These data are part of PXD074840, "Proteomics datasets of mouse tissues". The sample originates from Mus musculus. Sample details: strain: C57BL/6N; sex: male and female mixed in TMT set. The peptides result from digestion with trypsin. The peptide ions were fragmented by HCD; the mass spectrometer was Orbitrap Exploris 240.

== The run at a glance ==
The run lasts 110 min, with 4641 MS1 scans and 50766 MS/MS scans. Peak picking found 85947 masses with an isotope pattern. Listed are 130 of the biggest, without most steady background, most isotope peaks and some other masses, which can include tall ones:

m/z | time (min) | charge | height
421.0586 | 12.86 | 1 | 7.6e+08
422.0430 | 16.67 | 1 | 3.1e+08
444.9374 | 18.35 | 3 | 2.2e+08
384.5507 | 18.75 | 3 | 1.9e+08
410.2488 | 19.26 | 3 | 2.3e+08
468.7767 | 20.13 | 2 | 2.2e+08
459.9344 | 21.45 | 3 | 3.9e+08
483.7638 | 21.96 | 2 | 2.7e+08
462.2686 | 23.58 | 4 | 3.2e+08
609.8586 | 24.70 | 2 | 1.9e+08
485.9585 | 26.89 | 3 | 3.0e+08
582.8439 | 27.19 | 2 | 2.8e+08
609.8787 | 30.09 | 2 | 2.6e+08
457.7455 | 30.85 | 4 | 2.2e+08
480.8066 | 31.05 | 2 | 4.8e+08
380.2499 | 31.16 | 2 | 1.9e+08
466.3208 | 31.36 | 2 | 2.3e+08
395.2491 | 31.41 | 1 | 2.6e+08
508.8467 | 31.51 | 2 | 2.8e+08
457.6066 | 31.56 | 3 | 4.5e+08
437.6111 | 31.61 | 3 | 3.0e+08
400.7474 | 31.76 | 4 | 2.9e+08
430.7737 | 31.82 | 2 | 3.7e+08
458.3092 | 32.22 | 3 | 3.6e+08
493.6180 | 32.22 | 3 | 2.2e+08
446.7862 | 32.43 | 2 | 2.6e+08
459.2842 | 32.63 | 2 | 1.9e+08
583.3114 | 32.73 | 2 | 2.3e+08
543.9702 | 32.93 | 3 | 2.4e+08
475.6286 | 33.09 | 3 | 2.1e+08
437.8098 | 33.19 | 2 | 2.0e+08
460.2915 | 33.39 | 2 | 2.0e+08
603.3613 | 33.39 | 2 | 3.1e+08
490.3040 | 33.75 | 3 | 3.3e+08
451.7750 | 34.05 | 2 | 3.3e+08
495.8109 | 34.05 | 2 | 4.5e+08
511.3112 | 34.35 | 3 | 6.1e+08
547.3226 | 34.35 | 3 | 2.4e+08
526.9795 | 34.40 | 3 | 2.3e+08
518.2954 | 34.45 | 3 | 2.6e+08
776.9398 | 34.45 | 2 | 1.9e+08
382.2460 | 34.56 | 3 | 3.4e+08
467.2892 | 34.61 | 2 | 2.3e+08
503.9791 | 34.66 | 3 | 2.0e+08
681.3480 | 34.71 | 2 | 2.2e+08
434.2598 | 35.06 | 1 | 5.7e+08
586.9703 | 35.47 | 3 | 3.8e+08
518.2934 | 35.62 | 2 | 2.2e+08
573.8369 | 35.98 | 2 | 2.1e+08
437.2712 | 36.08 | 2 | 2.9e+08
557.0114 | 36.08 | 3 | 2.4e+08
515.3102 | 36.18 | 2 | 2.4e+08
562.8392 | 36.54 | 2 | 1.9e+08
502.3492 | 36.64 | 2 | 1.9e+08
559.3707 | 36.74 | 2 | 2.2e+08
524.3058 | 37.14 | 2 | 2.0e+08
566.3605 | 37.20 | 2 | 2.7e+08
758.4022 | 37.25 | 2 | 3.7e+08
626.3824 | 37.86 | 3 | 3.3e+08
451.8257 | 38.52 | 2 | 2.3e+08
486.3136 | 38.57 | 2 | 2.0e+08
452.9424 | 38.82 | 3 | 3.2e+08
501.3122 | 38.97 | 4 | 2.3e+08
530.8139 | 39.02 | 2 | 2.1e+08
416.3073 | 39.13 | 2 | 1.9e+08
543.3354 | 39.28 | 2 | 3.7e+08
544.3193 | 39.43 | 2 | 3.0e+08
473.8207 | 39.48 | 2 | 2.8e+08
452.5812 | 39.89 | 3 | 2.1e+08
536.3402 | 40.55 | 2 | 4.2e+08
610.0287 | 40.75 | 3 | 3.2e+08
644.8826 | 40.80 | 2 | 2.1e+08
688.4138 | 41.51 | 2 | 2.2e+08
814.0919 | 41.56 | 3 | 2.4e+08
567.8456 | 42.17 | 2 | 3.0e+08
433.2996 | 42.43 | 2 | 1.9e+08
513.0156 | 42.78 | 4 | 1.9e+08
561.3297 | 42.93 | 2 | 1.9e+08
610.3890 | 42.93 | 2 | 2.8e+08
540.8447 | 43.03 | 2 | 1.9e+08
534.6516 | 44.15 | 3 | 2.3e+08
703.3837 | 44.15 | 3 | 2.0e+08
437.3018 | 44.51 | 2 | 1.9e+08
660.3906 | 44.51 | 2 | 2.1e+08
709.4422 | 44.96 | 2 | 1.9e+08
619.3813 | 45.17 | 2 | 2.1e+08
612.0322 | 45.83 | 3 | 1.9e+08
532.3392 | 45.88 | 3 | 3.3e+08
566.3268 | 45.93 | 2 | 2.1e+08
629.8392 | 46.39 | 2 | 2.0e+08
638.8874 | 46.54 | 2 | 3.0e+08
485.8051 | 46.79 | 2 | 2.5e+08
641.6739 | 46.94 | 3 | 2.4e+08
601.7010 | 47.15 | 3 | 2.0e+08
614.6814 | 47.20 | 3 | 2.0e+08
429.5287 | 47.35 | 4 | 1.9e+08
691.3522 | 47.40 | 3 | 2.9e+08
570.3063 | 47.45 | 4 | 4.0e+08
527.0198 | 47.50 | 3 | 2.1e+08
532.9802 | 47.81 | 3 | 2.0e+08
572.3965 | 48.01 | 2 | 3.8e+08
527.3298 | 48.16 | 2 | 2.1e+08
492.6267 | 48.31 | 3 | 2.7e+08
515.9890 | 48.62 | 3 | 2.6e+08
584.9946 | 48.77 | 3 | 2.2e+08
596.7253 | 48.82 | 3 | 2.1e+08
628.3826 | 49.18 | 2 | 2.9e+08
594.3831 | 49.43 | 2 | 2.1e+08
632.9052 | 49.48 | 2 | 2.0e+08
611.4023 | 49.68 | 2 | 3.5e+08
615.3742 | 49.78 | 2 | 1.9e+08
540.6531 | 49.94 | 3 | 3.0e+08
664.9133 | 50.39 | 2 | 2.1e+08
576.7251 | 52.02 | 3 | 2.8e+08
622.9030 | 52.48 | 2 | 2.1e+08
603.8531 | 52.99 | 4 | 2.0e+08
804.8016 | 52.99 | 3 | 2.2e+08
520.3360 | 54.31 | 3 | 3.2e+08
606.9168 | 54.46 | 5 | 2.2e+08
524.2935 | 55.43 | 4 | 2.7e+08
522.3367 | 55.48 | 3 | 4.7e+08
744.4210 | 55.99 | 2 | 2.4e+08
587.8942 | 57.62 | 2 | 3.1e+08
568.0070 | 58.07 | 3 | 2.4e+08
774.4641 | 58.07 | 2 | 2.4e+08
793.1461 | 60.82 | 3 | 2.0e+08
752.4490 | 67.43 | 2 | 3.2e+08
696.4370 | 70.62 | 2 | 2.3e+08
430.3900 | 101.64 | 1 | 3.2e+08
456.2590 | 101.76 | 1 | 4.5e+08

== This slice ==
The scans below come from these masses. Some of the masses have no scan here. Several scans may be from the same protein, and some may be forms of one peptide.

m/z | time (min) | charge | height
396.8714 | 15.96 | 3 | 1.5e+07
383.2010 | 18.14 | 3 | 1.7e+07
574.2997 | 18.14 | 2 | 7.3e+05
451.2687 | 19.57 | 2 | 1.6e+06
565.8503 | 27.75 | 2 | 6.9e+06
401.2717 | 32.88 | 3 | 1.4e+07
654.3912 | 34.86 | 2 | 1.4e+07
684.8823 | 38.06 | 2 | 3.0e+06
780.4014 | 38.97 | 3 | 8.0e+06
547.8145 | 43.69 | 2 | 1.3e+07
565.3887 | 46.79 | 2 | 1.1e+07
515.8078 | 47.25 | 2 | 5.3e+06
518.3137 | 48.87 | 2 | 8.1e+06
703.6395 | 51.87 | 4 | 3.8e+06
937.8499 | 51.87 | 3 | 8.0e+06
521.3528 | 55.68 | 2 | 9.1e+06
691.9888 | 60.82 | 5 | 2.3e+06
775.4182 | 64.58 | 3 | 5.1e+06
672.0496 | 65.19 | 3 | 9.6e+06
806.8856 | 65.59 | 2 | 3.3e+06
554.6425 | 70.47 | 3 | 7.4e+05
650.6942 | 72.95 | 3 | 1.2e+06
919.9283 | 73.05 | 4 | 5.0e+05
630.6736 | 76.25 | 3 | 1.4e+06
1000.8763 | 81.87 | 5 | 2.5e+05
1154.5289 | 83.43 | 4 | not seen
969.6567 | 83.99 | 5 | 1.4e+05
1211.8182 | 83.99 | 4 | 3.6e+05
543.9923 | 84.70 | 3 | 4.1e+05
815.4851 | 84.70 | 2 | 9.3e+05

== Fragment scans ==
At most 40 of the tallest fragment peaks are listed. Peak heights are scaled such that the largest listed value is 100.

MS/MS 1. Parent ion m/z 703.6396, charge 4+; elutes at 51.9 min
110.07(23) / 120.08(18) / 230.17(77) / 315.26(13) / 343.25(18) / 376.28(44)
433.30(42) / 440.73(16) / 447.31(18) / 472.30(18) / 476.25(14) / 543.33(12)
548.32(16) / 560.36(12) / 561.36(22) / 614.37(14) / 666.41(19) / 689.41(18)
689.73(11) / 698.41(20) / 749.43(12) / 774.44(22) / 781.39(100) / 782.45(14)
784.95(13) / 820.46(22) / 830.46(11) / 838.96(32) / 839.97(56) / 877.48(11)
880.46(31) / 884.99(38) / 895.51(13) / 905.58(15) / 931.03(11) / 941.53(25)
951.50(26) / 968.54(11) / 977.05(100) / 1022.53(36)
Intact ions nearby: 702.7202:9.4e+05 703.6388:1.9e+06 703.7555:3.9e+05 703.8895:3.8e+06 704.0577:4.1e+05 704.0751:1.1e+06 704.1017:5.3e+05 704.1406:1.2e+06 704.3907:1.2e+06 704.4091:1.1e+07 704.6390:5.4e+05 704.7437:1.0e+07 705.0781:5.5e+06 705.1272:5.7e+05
Best match: (tmt)-FTTSDVAAIETDK(tmt)EGVQNAK(tmt) [high, 99%]
From: Hexokinase-1 (Hk1, P17710)
Matched peaks:
120.08	F immonium
230.17	cleaved tag
376.28	y1
447.31	y2
561.36	y3
666.41	y8++
689.41	y4
774.44	y10++
781.39	b5
830.46	y11-NH3++
838.96	y11++
880.46	b6
895.51	y12++
931.03	y13++
951.50	b7
1022.53	b8
Probable second peptide in the scan: (tmt)-IEAAC(cam)FATIK(tmt)DGK(tmt) (3+, m/z 704.41): y2 433.30, b2 472.30, b3 543.33, y3 548.32, b4 614.37, y4 905.58

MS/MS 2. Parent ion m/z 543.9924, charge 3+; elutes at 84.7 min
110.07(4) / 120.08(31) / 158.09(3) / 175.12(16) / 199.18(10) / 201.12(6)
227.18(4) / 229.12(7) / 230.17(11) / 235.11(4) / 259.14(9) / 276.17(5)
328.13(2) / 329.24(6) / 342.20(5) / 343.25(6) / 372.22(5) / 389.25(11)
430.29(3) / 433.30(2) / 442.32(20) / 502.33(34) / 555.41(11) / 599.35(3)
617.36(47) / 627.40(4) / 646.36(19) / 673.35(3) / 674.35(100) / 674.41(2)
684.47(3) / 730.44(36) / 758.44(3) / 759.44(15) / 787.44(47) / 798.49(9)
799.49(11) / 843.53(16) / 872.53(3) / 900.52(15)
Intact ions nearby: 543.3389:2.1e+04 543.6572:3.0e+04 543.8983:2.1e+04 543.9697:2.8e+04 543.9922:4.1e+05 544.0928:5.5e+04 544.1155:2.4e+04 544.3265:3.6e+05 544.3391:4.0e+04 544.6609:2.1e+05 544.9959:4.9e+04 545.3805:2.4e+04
Best match: (tmt)-LSDEILIDILTR [high, 99%]
From: Hexokinase-1 (Hk1, P17710)
Matched peaks:
158.09	y1-NH3
175.12	y1
199.18	int(IL-CO)
201.12	int(ID-CO)
227.18	int(IL)
229.12	int(ID)
230.17	cleaved tag
259.14	y2-NH3
276.17	y2
342.20	int(LID)
343.25	b1
372.22	y3-NH3
389.25	y3
430.29	b2
502.33	y4
599.35	y5-H2O
617.36	y5
646.36	a4
674.35	b4
730.44	y6
759.44	a5
787.44	b5
843.53	y7
872.53	a6
900.52	b6

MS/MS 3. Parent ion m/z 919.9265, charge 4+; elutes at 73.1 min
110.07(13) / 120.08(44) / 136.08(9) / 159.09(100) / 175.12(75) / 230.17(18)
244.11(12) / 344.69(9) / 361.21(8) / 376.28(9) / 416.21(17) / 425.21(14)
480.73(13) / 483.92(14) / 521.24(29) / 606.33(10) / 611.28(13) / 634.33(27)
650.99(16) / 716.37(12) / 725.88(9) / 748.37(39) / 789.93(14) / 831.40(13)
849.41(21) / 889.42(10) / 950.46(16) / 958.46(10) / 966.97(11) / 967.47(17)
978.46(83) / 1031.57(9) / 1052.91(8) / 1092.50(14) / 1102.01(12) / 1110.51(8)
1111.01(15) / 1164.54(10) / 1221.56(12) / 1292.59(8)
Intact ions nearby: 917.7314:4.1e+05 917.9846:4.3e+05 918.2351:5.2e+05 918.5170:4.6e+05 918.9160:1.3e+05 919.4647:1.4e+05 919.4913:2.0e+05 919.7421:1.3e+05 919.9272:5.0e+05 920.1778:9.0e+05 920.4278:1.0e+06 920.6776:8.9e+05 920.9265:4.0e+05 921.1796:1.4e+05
Best match: (tmt)-MC(cam)INTEWGAFGDDGSLEDIRTEFDRELDR [high, 99%]
From: Hexokinase-1 (Hk1, P17710)
Matched peaks:
120.08	F immonium
159.09	W immonium
175.12	y1
230.17	cleaved tag
244.11	int(WG)
344.69	y5++
361.21	b1
483.92	y11+++
521.24	b2
606.33	a3
634.33	b3
650.99	y16+++
716.37	y11-H2O++
748.37	b4
831.40	b5-H2O
849.41	b5
950.46	y7
966.97	y16-H2O++
967.47	y16-NH3++
978.46	b6
1110.51	y19-H2O++
1111.01	y19-NH3++
1164.54	b7
1221.56	b8
1292.59	b9

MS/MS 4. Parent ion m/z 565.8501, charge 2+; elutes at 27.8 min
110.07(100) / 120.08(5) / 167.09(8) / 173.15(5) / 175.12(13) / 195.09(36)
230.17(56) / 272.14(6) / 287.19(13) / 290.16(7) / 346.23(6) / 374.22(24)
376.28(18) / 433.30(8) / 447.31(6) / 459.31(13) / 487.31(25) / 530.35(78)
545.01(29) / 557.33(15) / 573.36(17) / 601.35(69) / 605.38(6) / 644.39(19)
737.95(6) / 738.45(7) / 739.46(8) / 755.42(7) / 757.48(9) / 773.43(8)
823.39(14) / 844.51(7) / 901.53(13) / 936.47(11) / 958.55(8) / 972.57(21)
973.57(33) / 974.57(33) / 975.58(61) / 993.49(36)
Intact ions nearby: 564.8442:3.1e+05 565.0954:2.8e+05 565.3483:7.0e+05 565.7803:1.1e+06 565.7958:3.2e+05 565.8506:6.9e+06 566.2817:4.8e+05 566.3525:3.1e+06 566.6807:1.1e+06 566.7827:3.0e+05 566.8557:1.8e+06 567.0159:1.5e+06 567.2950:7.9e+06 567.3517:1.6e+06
Best match: (tmt)-GSLNPGK(tmt) [high, 99%]
From: Hexokinase-1 (Hk1, P17710) (or a close relative)
Matched peaks:
230.17	cleaved tag
287.19	b1
346.23	a2
374.22	b2
376.28	y1
433.30	y2
459.31	a3
487.31	b3
530.35	y3
557.33	prec-NH3++
573.36	a4
601.35	b4
644.39	y4
755.42	b6
757.48	y5
844.51	y6

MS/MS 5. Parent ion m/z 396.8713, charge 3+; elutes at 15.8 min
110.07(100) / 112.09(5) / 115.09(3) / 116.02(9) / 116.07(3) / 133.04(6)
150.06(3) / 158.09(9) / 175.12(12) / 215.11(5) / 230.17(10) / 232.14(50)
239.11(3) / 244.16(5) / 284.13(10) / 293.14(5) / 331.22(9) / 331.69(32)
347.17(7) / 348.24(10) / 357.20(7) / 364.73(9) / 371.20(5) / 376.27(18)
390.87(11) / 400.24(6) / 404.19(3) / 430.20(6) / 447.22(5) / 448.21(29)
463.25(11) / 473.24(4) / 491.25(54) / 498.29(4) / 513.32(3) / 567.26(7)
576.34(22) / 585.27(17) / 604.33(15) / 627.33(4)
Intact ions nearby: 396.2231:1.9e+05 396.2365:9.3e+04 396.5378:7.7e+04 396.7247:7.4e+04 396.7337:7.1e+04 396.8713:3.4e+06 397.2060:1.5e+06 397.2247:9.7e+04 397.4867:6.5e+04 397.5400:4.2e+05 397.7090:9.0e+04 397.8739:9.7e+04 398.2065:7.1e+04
Best match: unknown

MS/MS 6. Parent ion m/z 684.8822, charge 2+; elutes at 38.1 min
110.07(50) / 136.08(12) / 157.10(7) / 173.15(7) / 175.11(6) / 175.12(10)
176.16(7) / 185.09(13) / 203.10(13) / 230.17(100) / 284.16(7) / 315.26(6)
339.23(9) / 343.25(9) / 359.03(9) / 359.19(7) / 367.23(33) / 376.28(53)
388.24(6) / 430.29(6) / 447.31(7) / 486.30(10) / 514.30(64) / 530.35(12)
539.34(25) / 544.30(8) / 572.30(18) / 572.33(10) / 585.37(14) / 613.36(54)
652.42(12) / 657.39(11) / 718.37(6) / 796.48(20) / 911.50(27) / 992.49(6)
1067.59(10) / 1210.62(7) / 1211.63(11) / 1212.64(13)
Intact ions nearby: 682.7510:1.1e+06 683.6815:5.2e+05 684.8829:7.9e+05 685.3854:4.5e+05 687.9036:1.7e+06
Best match: TTVGVDGSLYK(tmt) [high, 99%]
From: Hexokinase-1 (Hk1, P17710)
Matched peaks:
136.08	Y immonium
175.11	a2
185.09	b2-H2O
203.10	b2
230.17	cleaved tag
284.16	b3-H2O
359.19	b4
376.28	y1
539.34	y2
652.42	y3
796.48	y5
911.50	y6
1067.59	y8

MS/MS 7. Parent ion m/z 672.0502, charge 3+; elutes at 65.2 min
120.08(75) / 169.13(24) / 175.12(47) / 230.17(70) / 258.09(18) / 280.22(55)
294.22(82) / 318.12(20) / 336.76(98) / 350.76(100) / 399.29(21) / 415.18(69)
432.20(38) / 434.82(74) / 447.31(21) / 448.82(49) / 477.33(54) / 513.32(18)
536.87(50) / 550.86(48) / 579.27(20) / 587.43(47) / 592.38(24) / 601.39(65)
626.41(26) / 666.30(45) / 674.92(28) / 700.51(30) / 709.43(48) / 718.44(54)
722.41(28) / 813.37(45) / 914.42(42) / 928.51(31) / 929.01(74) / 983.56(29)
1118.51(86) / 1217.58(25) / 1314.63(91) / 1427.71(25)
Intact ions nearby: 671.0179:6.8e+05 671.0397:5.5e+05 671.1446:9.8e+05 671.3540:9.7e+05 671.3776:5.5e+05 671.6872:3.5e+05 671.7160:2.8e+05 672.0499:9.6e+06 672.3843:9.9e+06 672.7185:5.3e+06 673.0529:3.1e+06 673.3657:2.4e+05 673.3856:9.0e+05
Best match: (tmt)-K(tmt)LPVGFTFSFPC(cam)R [high, 99%]
From: Hexokinase-1 (Hk1, P17710)
Matched peaks:
120.08	F immonium
175.12	y1
230.17	cleaved tag
258.09	int(PC(cam))
294.22	b1++
318.12	y2-NH3
350.76	b2++
399.29	b3++
415.18	y3-NH3
432.20	y3
448.82	b4++
477.33	b5++
550.86	b6++
579.27	y4
587.43	b1
592.38	b7-H2O++
601.39	b7++
666.30	y5
674.92	b8++
700.51	b2
709.43	b9-H2O++
718.44	b9++
813.37	y6
914.42	y7
1118.51	y9
1217.58	y10
1314.63	y11
1427.71	y12

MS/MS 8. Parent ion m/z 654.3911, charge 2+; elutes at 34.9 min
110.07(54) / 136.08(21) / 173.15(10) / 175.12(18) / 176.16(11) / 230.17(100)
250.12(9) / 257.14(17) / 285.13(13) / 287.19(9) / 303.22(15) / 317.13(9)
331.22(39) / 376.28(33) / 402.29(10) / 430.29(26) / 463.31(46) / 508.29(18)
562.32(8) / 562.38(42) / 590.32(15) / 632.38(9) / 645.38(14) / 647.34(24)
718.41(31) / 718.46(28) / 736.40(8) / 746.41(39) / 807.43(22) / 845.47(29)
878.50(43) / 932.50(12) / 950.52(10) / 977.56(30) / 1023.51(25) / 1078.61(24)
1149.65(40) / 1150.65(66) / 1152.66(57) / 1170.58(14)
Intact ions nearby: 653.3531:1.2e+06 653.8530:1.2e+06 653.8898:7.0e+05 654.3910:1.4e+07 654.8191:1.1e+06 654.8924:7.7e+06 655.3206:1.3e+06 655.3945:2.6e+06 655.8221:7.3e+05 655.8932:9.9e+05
Best match: (tmt)-TVC(cam)GVVSK(tmt) [high, 99%]
From: Hexokinase-1 (Hk1, P17710)
Matched peaks:
230.17	cleaved tag
303.22	a1
317.13	int(VC(cam)G)
331.22	b1
376.28	y1
402.29	a2
430.29	b2
463.31	y2
562.32	a3
562.38	y3
590.32	b3
645.38	prec-H2O++
647.34	b4
718.41	a5
718.46	y5
746.41	b5
845.47	b6
878.50	y6
932.50	b7
977.56	y7

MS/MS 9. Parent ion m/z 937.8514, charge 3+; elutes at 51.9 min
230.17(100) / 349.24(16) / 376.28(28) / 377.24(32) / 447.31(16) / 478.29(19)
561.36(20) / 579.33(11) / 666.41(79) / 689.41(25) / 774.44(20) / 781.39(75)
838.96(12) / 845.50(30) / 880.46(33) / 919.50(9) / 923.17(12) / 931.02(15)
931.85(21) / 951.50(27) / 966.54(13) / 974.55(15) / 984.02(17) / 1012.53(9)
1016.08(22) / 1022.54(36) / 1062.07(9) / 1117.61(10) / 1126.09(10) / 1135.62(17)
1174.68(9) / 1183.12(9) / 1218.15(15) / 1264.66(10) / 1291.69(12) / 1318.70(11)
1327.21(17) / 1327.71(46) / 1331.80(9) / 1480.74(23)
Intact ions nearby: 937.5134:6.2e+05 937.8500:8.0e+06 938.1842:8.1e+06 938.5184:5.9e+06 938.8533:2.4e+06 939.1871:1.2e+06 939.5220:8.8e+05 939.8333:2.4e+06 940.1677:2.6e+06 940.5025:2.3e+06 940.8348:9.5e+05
Same neutral mass as scan 1, in a different charge state and at about the same time. The peaks in common include scan 1's y1, y2, y3, y4, y8++, y10++, y11++ and y13++.
Best match: (tmt)-FTTSDVAAIETDK(tmt)EGVQNAK(tmt) [high, 99%]
From: Hexokinase-1 (Hk1, P17710)
Matched peaks:
230.17	cleaved tag
349.24	a1
376.28	y1
377.24	b1
447.31	y2
478.29	b2
561.36	y3
579.33	b3
666.41	y8++
689.41	y4
774.44	y10++
781.39	b5
838.96	y11++
845.50	y6
880.46	b6
919.50	b13++
931.02	y13++
931.85	prec-H2O+++
951.50	b7
966.54	y14++
974.55	y7
984.02	b14++
1012.53	b15++
1016.08	y15++
1022.54	b8
1062.07	b16++
1117.61	b9-H2O
1126.09	b17++
1135.62	b9
1183.12	b18++
1218.15	y19++
1264.66	b10
1331.80	y8
1480.74	b12

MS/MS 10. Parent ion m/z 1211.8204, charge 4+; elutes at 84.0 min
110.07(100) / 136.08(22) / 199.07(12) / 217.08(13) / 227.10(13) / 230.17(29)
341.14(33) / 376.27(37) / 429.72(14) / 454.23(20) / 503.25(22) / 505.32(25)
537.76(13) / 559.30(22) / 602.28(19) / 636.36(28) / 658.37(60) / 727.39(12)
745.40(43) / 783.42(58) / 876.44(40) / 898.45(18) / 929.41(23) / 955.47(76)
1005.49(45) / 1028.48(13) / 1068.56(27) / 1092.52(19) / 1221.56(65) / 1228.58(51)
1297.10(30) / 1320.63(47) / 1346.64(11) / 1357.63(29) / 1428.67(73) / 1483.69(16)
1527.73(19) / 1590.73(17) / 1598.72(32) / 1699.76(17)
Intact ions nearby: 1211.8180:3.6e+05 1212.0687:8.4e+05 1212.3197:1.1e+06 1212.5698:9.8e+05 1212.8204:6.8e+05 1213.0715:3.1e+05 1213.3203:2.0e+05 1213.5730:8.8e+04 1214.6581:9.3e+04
Best match: (tmt)-SQNVSMESEVYDTPENIVHGSGSQLFDHVAEC(cam)LGDFMEK(tmt) [high, 99%]
From: Hexokinase-1 (Hk1, P17710)
Matched peaks:
110.07	H immonium
136.08	Y immonium
199.07	int(ES-H2O)
217.08	int(ES)
227.10	int(PE)
230.17	cleaved tag
341.14	int(PEN)
376.27	y1
454.23	int(PENI)
505.32	y2
559.30	b3
636.36	y3
658.37	b4
727.39	b5-H2O
745.40	b5
783.42	y4
876.44	b6
898.45	y5
955.47	y6
1005.49	b7
1068.56	y7
1092.52	b8
1221.56	b9
1228.58	y8
1297.10	y21++
1320.63	b10
1346.64	y22++
1357.63	y9
1428.67	y10
1483.69	b11
1527.73	y11
1590.73	b27++
1598.72	b12
1699.76	b13

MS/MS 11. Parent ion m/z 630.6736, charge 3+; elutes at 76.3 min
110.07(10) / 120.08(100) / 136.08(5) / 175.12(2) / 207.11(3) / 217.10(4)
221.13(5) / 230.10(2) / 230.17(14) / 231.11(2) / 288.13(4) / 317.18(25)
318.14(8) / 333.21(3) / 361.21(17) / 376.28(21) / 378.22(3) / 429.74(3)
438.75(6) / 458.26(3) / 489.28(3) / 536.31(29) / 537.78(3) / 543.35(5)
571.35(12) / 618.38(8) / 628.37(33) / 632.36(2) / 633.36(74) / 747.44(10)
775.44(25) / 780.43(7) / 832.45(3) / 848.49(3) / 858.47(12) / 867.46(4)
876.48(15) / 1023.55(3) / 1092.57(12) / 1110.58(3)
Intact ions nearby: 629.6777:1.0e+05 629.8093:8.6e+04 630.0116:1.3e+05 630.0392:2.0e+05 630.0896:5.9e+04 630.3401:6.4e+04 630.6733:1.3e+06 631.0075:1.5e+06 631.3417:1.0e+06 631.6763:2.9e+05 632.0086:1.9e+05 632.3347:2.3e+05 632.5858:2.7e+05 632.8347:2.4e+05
Best match: (tmt)-MPLGFTFSFPC(cam)K(tmt) [high, 99%]
From: Hexokinase-1 (Hk1, P17710)
Matched peaks:
120.08	F immonium
230.17	cleaved tag
317.18	y3++
333.21	a1
361.21	b1
376.28	y1
458.26	b2
536.31	y2
543.35	a3
571.35	b3
628.37	b4
633.36	y3
747.44	a5
775.44	b5
780.43	y4
848.49	a6
858.47	b6-H2O
867.46	y5
876.48	b6
1023.55	b7
1092.57	b8-H2O
1110.58	b8

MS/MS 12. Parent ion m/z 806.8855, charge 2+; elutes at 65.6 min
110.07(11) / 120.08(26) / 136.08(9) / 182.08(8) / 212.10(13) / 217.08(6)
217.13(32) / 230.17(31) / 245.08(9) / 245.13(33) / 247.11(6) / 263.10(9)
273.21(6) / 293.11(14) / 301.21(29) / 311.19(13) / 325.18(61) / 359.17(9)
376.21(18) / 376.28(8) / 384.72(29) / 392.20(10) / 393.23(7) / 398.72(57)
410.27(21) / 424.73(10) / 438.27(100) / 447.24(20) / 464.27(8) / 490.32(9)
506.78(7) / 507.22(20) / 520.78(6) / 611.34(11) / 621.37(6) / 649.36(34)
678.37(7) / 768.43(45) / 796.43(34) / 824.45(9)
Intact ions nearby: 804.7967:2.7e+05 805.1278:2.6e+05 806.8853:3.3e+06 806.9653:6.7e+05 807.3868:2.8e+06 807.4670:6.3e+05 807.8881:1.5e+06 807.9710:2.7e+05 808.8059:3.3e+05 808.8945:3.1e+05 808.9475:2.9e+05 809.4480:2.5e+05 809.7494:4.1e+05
Best match: (tmt)-AHPNFPFFDEY [high, 99%]
From: Aldo-keto reductase family 1 member C18 (Akr1c18, Q8K023)
Matched peaks:
110.07	H immonium
120.08	F immonium
136.08	Y immonium
182.08	y1
212.10	int(PN)
217.08	int(DE-CO)
217.13	int(FP-CO)
230.17	cleaved tag
245.08	int(DE)
245.13	int(FP)
263.10	int(FD)
273.21	a1
293.11	y2-H2O
301.21	b1
359.17	int(PNF)
392.20	int(FPF)
398.72	b5++
410.27	a2
438.27	b2
447.24	b6++
507.22	int(PFFD)
520.78	b7++
621.37	a4
649.36	b4
768.43	a5
796.43	b5

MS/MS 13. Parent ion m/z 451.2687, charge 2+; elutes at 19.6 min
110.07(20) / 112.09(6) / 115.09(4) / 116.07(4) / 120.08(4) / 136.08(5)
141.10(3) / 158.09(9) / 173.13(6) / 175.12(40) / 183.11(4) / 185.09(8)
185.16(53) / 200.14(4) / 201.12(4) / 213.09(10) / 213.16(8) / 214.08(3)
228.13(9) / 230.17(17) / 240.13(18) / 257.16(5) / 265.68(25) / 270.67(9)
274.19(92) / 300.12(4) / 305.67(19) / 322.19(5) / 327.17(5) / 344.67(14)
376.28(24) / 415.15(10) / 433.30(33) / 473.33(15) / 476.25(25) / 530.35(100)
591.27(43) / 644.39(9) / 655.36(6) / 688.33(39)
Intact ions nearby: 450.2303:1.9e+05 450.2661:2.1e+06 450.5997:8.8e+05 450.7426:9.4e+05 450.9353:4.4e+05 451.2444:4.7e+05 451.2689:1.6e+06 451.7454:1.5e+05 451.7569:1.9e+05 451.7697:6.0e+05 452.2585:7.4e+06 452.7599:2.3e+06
Compared with scan 4, this peptide measures about 229.16 Da lighter. Shared peaks include scan 4's y1, y2, y3 and y4.
Best match: GSLNPGK(tmt) [high, 98%]
From: Hexokinase-1 (Hk1, P17710) (or a close relative)
Matched peaks:
230.17	cleaved tag
240.13	b3-H2O
376.28	y1
433.30	y2
530.35	y3
644.39	y4

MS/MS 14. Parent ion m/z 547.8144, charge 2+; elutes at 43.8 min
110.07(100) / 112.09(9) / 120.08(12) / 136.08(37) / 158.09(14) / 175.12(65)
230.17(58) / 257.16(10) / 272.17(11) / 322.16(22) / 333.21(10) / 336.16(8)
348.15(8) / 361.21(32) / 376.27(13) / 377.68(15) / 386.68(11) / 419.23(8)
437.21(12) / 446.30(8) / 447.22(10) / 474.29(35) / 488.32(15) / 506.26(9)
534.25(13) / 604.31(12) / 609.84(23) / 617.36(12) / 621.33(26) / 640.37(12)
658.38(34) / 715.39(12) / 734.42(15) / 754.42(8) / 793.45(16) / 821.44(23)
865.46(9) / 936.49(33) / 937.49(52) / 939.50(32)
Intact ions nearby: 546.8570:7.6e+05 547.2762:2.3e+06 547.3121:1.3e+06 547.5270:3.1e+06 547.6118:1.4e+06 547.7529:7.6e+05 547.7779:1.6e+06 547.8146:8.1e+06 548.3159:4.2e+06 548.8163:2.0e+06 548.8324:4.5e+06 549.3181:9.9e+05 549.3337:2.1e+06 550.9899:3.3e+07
Best match: (tmt)-MLPSYVR [high, 99%]
From: Hexokinase-1 (Hk1, P17710)
Matched peaks:
112.09	R-NH3 immonium
136.08	Y immonium
158.09	y1-NH3
175.12	y1
230.17	cleaved tag
257.16	y2-NH3
333.21	a1
348.15	int(PSY)
361.21	b1
446.30	a2
447.22	int(PSYV)
474.29	b2
604.31	y5-NH3
621.33	y5
640.37	b4-H2O
658.38	b4
734.42	y6
793.45	a5
821.44	b5

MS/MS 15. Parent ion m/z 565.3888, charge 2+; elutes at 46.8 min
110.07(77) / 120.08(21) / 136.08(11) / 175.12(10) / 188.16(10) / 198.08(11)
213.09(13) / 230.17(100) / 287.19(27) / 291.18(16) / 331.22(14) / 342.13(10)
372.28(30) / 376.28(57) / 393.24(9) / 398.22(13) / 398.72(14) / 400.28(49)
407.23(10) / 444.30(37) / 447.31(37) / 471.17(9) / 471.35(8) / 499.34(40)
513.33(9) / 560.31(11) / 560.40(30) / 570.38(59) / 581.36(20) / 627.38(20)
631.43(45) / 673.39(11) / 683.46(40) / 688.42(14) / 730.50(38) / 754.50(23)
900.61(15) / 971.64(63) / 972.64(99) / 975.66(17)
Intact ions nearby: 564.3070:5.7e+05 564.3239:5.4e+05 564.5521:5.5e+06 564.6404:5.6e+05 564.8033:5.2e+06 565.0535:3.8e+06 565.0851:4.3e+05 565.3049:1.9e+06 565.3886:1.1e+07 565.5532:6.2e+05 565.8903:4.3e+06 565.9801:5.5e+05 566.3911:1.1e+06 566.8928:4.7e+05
Best match: (tmt)-GIVALAK(tmt) [high, 99%]
From: Aldo-keto reductase family 1 member C18 (Akr1c18, Q8K023)
Matched peaks:
230.17	cleaved tag
287.19	b1
372.28	a2
376.28	y1
400.28	b2
447.31	y2
471.35	a3
499.34	b3
560.40	y3
570.38	b4
631.43	y4
683.46	b5
730.50	y5
754.50	b6

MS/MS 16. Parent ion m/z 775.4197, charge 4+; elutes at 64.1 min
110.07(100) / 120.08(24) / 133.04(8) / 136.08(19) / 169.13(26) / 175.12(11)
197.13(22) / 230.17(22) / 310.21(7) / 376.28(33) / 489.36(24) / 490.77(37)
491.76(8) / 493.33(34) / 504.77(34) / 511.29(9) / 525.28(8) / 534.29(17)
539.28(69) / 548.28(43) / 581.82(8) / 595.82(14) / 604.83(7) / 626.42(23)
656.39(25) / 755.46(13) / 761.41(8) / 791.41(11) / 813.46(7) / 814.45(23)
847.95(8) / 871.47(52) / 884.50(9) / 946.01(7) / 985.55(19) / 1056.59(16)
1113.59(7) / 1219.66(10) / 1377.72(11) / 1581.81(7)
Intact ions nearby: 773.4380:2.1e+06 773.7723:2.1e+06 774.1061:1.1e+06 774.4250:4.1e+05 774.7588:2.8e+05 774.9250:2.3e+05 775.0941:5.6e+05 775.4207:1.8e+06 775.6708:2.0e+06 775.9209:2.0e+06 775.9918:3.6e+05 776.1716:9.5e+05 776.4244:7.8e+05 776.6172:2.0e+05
Best match: (tmt)-IELNDGHSIPVLGFGTYATEEHLK(tmt) [high, 99%]
From: Aldo-keto reductase family 1 member C18 (Akr1c18, Q8K023)
Matched peaks:
110.07	H immonium
120.08	F immonium
136.08	Y immonium
169.13	int(PV-CO)
197.13	int(PV)
230.17	cleaved tag
310.21	int(IPV)
376.28	y1
489.36	y2
504.77	b7++
539.28	b8-H2O++
548.28	b8++
595.82	b9-H2O++
604.83	b9++
626.42	y3
755.46	y4
791.41	y12++
814.45	b5
847.95	y13++
871.47	b6
884.50	y5
946.01	y15++
985.55	y6
1056.59	y7
1219.66	y8
1377.72	y10
1581.81	y12

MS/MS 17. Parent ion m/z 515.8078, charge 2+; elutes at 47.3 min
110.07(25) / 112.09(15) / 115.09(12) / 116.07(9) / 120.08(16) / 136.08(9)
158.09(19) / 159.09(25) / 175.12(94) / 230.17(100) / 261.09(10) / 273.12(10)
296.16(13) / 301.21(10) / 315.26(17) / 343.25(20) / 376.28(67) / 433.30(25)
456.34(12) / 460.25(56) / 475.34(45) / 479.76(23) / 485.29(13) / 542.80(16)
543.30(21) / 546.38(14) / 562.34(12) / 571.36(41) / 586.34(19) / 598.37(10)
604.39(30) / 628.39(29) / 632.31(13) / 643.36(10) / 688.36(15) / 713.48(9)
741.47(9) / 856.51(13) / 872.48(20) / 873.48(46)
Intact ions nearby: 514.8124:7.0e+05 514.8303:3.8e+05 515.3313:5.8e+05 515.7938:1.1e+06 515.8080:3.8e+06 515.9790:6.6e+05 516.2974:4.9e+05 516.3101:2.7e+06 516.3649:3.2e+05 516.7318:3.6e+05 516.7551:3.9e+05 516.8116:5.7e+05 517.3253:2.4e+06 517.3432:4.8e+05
Best match: (tmt)-ILDGLDR [high, 98%]
From: Aldo-keto reductase family 1 member C18 (Akr1c18, Q8K023)
Matched peaks:
112.09	R-NH3 immonium
158.09	y1-NH3
175.12	y1
230.17	cleaved tag
273.12	y2-NH3
315.26	a1
343.25	b1
456.34	b2
460.25	y4
571.36	b3
628.39	b4
688.36	y6
713.48	a5
741.47	b5

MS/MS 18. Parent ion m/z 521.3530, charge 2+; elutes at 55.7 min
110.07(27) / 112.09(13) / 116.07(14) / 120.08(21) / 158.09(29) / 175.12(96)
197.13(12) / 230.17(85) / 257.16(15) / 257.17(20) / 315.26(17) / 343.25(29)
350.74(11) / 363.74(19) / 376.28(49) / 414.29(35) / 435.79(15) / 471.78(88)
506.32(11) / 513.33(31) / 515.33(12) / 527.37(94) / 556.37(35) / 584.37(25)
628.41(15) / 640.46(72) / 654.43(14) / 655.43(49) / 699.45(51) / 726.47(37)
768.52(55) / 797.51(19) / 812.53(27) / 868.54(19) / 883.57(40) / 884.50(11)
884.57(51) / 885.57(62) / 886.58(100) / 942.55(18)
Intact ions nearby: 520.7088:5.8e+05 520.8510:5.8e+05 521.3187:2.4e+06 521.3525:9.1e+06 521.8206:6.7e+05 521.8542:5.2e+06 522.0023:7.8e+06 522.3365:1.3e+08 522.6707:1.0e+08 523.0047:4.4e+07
Best match: (tmt)-LALLQVR [high, 99%]
From: Hexokinase-1 (Hk1, P17710) (or a close relative)
Matched peaks:
112.09	R-NH3 immonium
158.09	y1-NH3
175.12	y1
230.17	cleaved tag
257.16	y2-NH3
315.26	a1
343.25	b1
414.29	b2
515.33	y4
527.37	b3
628.41	y5
640.46	b4
699.45	y6
768.52	b5
Probable second peptide in the scan: (tmt)-VVAGVAAALAHK(tmt) (3+, m/z 522.34): y1 376.28, y2 513.33, b4 556.37, y3 584.37, b5 655.43, b6 726.47, b7 797.51, b8 868.54

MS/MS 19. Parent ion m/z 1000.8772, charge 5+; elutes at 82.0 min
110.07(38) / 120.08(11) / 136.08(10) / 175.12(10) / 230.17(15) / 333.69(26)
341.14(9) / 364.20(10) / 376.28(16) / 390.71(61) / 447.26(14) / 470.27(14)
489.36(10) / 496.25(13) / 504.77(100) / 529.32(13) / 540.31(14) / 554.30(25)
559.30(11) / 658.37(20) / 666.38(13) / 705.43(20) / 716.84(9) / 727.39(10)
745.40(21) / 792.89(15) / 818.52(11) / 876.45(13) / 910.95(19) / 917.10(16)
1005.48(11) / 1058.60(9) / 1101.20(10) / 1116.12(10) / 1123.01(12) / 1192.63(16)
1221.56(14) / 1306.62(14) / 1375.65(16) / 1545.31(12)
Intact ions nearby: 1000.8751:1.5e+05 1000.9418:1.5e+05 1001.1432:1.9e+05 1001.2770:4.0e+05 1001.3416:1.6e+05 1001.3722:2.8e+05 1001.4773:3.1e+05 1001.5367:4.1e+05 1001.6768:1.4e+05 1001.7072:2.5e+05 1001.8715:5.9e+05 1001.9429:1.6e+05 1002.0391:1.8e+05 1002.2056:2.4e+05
Against scan 10, the neutral mass is about 156.10 Da heavier. Recurring here: scan 10's b3, b4, b5, b6, b7 and b9.
Best match: (tmt)-SQNVSMESEVYDTPENIVHGSGSQLFDHVAEC(cam)LGDFMEK(tmt)R [fairly high, 90%]
From: Hexokinase-1 (Hk1, P17710)
Matched peaks:
110.07	H immonium
120.08	F immonium
136.08	Y immonium
175.12	y1
230.17	cleaved tag
341.14	int(PEN)
470.27	y5++
559.30	b3
658.37	b4
727.39	b5-H2O
745.40	b5
792.89	y11++
876.45	b6
910.95	y13++
917.10	y22+++
1005.48	b7
1101.20	y27+++
1221.56	b9
1306.62	y21++

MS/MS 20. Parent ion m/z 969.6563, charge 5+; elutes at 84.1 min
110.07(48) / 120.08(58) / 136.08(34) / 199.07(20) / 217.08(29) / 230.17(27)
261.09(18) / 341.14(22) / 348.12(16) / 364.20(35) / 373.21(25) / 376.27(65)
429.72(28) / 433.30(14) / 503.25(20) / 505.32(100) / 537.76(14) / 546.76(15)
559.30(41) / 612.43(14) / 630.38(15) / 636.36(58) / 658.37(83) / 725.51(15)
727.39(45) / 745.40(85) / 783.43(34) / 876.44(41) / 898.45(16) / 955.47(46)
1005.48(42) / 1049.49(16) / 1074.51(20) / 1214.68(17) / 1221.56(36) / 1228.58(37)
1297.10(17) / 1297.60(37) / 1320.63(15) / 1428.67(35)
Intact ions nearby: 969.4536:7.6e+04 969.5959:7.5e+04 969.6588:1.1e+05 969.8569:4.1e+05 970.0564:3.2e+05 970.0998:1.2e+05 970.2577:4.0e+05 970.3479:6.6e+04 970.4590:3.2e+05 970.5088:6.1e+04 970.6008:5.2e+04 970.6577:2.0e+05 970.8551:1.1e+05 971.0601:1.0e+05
The same neutral mass as scan 10, at another charge and at about the same time. The peaks in common include scan 10's y2, y3, y4, y5, y6, y8, y10 and y21++.
Best match: (tmt)-SQNVSMESEVYDTPENIVHGSGSQLFDHVAEC(cam)LGDFMEK(tmt) [fairly high, 90%]
From: Hexokinase-1 (Hk1, P17710)
Matched peaks:
110.07	H immonium
120.08	F immonium
136.08	Y immonium
199.07	int(ES-H2O)
217.08	int(ES)
230.17	cleaved tag
261.09	int(ME)
341.14	int(PEN)
348.12	int(SME)
376.27	y1
505.32	y2
559.30	b3
630.38	a4
636.36	y3
658.37	b4
727.39	b5-H2O
745.40	b5
783.43	y4
876.44	b6
898.45	y5
955.47	y6
1005.48	b7
1074.51	b8-H2O
1221.56	b9
1228.58	y8
1297.10	y21++
1297.60	y21++ iso1
1320.63	b10
1428.67	y10

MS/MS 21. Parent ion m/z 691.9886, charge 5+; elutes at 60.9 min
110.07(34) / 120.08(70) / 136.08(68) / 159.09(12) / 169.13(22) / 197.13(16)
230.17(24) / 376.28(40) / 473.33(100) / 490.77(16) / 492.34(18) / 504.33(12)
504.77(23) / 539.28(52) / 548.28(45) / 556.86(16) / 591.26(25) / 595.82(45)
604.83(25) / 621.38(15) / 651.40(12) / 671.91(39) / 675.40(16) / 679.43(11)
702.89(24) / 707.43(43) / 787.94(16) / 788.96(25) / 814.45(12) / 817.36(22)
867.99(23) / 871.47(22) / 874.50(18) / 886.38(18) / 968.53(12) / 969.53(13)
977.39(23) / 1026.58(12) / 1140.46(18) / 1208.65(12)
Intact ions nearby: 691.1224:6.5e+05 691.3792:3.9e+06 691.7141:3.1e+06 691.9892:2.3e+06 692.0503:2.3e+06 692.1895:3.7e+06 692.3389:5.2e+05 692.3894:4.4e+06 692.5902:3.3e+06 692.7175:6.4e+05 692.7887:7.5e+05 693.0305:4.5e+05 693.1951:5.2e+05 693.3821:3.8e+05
Against scan 16, the neutral mass is about 357.26 Da heavier. The peaks in common include that scan's b5, b6, b7++, b8++, b9++ and y1. Shifted by that mass, divided by the ion's charge: that scan's y13++ to 1026.58 (y14++ here).
Best match: (tmt)-IELNDGHSIPVLGFGTYATEEHLK(tmt)K(tmt) [high, 99%]
From: Aldo-keto reductase family 1 member C18 (Akr1c18, Q8K023)
Matched peaks:
110.07	H immonium
120.08	F immonium
136.08	Y immonium
169.13	int(PV-CO)
197.13	int(PV)
230.17	cleaved tag
376.28	y1
492.34	y4++
504.77	b7++
539.28	b8-H2O++
548.28	b8++
556.86	y5++
595.82	b9-H2O++
604.83	b9++
621.38	y6++
671.91	y7++
702.89	b11++
707.43	y8++
787.94	b13++
788.96	y9++
814.45	b5
867.99	y11++
871.47	b6
1026.58	y14++
1208.65	b9
Probable second peptide in the scan: (tmt)-FGIQAQMVTTDFQK(tmt) (3+, m/z 691.38): y2 504.33, y3 651.40, b4 675.40, b6 874.50, y6 968.53

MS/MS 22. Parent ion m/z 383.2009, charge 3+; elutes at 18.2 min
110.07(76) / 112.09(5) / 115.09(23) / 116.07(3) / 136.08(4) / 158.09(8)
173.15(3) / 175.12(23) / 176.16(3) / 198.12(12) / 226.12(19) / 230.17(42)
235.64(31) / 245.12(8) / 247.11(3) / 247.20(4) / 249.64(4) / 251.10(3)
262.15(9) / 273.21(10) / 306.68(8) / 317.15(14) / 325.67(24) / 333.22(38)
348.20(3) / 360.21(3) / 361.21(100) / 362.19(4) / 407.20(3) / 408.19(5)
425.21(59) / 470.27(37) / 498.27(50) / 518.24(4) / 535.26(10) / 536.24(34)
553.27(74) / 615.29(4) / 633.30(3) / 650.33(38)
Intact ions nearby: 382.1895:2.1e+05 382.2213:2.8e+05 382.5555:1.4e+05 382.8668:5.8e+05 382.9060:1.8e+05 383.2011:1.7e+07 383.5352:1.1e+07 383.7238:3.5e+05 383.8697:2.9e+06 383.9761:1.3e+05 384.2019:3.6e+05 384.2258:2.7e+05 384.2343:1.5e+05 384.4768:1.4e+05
Best match: (tmt)-MHPQYSR [high, 99%]
From: Hexokinase-1 (Hk1, P17710)
Matched peaks:
110.07	H immonium
112.09	R-NH3 immonium
136.08	Y immonium
158.09	y1-NH3
175.12	y1
198.12	int(PQ-CO)
226.12	int(PQ)
230.17	cleaved tag
245.12	y2-NH3
249.64	b2++
251.10	int(YS)
262.15	y2
317.15	y5-NH3++
325.67	y5++
333.22	a1
361.21	b1
362.19	b4++
407.20	y3-H2O
408.19	y3-NH3
425.21	y3
470.27	a2
498.27	b2
535.26	y4-H2O
536.24	y4-NH3
553.27	y4
633.30	y5-NH3
650.33	y5

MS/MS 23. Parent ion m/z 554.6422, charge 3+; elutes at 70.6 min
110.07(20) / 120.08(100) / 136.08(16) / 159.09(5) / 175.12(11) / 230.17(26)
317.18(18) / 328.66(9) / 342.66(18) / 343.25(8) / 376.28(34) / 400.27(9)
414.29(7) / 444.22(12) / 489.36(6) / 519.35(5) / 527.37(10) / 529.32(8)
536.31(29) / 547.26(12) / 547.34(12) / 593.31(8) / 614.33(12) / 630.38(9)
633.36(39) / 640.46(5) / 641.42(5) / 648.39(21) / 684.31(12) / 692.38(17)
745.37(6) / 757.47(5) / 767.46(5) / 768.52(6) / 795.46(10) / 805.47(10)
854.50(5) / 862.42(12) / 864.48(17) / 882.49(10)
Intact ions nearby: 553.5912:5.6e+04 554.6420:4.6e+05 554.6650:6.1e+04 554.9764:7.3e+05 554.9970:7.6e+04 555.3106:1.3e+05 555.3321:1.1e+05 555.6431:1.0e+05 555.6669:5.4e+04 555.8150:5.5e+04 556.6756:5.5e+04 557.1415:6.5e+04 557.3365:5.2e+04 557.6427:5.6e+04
Compared with scan 11, this peptide measures about 228.09 Da lighter. Recurring here: that scan's y1, y2, y3 and y3++. Moved by the same mass: scan 11's b3 to 343.25 (b1 here), b4 to 400.27 (b2 here), b5 to 547.34 (b3 here), b6 to 648.39 (b4 here), b7 to 795.46 (b5 here).
Best match: (tmt)-LGFTFSFPC(cam)K(tmt) [high, 99%]
From: Hexokinase-1 (Hk1, P17710) (or a close relative)
Matched peaks:
120.08	F immonium
230.17	cleaved tag
317.18	y3++
343.25	b1
376.28	y1
400.27	b2
519.35	a3
536.31	y2
547.34	b3
630.38	b4-H2O
633.36	y3
648.39	b4
767.46	a5
795.46	b5
854.50	a6
864.48	b6-H2O
882.49	b6

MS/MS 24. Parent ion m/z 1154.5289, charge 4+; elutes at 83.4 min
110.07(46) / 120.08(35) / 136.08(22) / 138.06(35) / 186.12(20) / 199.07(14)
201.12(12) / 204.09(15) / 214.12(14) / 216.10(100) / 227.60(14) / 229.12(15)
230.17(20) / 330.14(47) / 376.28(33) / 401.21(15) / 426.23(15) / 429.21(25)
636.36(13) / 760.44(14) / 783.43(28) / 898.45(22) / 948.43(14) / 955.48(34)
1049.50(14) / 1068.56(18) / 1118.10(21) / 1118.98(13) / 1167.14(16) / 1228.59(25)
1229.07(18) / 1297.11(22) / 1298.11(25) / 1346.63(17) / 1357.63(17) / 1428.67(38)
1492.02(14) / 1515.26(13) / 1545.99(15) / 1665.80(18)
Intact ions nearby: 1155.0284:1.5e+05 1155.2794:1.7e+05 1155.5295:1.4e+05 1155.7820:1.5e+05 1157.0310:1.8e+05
Relative to scan 20, this peptide measures about 229.16 Da lighter. Recurring here: scan 20's y1, y3, y4, y5, y6, y8, y10 and y21++. Moved by the same mass: scan 20's b3 to 330.14, b4 to 429.21.
Best match: SQNVSMESEVYDTPENIVHGSGSQLFDHVAEC(cam)LGDFMEK(tmt) [fairly high, 90%]
From: Hexokinase-1 (Hk1, P17710)
Matched peaks:
110.07	H immonium
120.08	F immonium
136.08	Y immonium
186.12	int(NV-CO)
199.07	b2-NH3
201.12	int(EV-CO)
214.12	int(NV)
216.10	b2
229.12	int(EV)
230.17	cleaved tag
330.14	b3
376.28	y1
401.21	a4
429.21	b4
636.36	y3
783.43	y4
898.45	y5
955.48	y6
1068.56	y7
1228.59	y8
1297.11	y21++
1346.63	y22++
1357.63	y9
1428.67	y10

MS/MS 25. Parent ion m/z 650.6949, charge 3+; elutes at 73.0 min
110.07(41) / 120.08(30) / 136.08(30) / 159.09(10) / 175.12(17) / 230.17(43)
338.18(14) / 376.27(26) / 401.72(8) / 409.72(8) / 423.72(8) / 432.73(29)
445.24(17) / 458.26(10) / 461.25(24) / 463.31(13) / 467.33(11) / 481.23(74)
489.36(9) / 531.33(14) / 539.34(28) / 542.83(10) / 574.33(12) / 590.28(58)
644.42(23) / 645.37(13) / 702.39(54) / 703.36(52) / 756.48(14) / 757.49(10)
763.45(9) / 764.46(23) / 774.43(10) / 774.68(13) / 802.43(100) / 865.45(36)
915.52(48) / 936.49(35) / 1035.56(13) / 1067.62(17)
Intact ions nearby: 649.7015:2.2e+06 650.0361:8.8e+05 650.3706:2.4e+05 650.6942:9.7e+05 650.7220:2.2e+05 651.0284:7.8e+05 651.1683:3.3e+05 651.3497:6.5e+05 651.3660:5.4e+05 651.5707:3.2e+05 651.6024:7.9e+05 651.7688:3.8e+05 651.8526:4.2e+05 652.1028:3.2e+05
Best match: (tmt)-MNDIVLVAYGALGTQR [high, 99%]
From: Aldo-keto reductase family 1 member C18 (Akr1c18, Q8K023)
Matched peaks:
136.08	Y immonium
175.12	y1
230.17	cleaved tag
461.25	y4
574.33	y5
590.28	b3
645.37	y6
702.39	y7
703.36	b4
774.43	a5
802.43	b5
865.45	y8
915.52	b6
936.49	y9
1035.56	y10

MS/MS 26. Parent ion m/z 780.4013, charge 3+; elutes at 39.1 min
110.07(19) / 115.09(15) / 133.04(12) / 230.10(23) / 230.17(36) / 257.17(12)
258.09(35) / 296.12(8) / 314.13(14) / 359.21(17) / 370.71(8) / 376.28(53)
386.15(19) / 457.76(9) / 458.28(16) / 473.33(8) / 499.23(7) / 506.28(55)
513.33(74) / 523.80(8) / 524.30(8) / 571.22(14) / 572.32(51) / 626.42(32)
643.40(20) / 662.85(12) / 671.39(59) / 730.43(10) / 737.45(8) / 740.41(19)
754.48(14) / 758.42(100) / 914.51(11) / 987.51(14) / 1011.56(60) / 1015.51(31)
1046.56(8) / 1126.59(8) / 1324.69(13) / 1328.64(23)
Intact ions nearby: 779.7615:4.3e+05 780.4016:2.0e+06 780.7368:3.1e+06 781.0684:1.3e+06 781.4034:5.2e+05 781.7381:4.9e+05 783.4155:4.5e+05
Best match: (tmt)-EVNVSPC(cam)PTDPC(cam)QLHK(tmt) [high, 99%]
From: NPC intracellular cholesterol transporter 2 (Npc2, Q9Z0J0)
Matched peaks:
110.07	H immonium
133.04	C(cam) immonium
230.10	int(PC(cam)-CO)
230.17	cleaved tag
257.17	y2++
258.09	int(PC(cam))
296.12	int(PTD-H2O)
314.13	int(PTD)
359.21	b1
376.28	y1
386.15	int(PC(cam)Q)
457.76	y5++
458.28	b2
499.23	int(PC(cam)QL)
506.28	y6++
513.33	y2
571.22	int(PC(cam)PTD)
572.32	b3
626.42	y3
643.40	a4
662.85	y9++
671.39	b4
730.43	a5
737.45	y4-NH3
740.41	b5-H2O
754.48	y4
758.42	b5
914.51	y5
987.51	a7
1011.56	y6
1015.51	b7
1126.59	y7
1324.69	y9
1328.64	b10

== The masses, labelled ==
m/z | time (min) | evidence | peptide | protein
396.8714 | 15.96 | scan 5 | unknown | -
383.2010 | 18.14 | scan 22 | (tmt)-MHPQYSR | Hk1
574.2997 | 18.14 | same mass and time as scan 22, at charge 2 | (tmt)-MHPQYSR | Hk1
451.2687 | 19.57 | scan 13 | GSLNPGK(tmt) | Hk1 (or a close relative)
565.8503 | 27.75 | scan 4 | (tmt)-GSLNPGK(tmt) | Hk1 (or a close relative)
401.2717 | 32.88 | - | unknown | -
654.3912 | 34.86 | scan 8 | (tmt)-TVC(cam)GVVSK(tmt) | Hk1
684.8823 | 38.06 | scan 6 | TTVGVDGSLYK(tmt) | Hk1
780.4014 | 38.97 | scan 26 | (tmt)-EVNVSPC(cam)PTDPC(cam)QLHK(tmt) | Npc2
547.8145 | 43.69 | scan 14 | (tmt)-MLPSYVR | Hk1
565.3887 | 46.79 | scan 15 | (tmt)-GIVALAK(tmt) | Akr1c18
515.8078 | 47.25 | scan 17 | (tmt)-ILDGLDR | Akr1c18
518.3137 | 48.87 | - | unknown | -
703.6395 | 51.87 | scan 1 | (tmt)-FTTSDVAAIETDK(tmt)EGVQNAK(tmt) | Hk1
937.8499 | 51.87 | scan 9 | (tmt)-FTTSDVAAIETDK(tmt)EGVQNAK(tmt) | Hk1
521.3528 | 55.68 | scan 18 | (tmt)-LALLQVR | Hk1 (or a close relative)
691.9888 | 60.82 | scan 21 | (tmt)-IELNDGHSIPVLGFGTYATEEHLK(tmt)K(tmt) | Akr1c18
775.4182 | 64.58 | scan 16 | (tmt)-IELNDGHSIPVLGFGTYATEEHLK(tmt) | Akr1c18
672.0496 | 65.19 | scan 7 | (tmt)-K(tmt)LPVGFTFSFPC(cam)R | Hk1
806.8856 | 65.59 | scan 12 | (tmt)-AHPNFPFFDEY | Akr1c18
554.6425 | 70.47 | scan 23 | (tmt)-LGFTFSFPC(cam)K(tmt) | Hk1 (or a close relative)
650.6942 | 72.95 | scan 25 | (tmt)-MNDIVLVAYGALGTQR | Akr1c18
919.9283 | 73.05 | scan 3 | (tmt)-MC(cam)INTEWGAFGDDGSLEDIRTEFDRELDR | Hk1
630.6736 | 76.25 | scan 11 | (tmt)-MPLGFTFSFPC(cam)K(tmt) | Hk1
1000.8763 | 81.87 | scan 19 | (tmt)-SQNVSMESEVYDTPENIVHGSGSQLFDHVAEC(cam)LGDFMEK(tmt)R | Hk1
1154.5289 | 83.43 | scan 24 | SQNVSMESEVYDTPENIVHGSGSQLFDHVAEC(cam)LGDFMEK(tmt) | Hk1
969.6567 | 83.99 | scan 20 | (tmt)-SQNVSMESEVYDTPENIVHGSGSQLFDHVAEC(cam)LGDFMEK(tmt) | Hk1
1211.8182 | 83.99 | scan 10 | (tmt)-SQNVSMESEVYDTPENIVHGSGSQLFDHVAEC(cam)LGDFMEK(tmt) | Hk1
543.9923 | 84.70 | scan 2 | (tmt)-LSDEILIDILTR | Hk1
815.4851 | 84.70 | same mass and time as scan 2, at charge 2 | (tmt)-LSDEILIDILTR | Hk1

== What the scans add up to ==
- Scans 1, 2, 3, 4, 6, 7, 8, 9, 10, 11, 13, 14, 18, 19, 20, 22, 23 and 24: 14 peptides of Hexokinase-1 (Hk1, P17710). These scans cover residues 87-98, 158-197, 203-215, 311-346, 390-409, 464-481, 567-573, 652-663, 851-857 and 877-884 of its 974 residues. 3 of the peptides could also come from a close relative.
- Scans 12, 15, 16, 17, 21 and 25: 6 peptides of Aldo-keto reductase family 1 member C18 (Akr1c18, Q8K023). These scans cover residues 8-32, 208-223, 264-270, 295-301 and 313-323 of its 323 residues.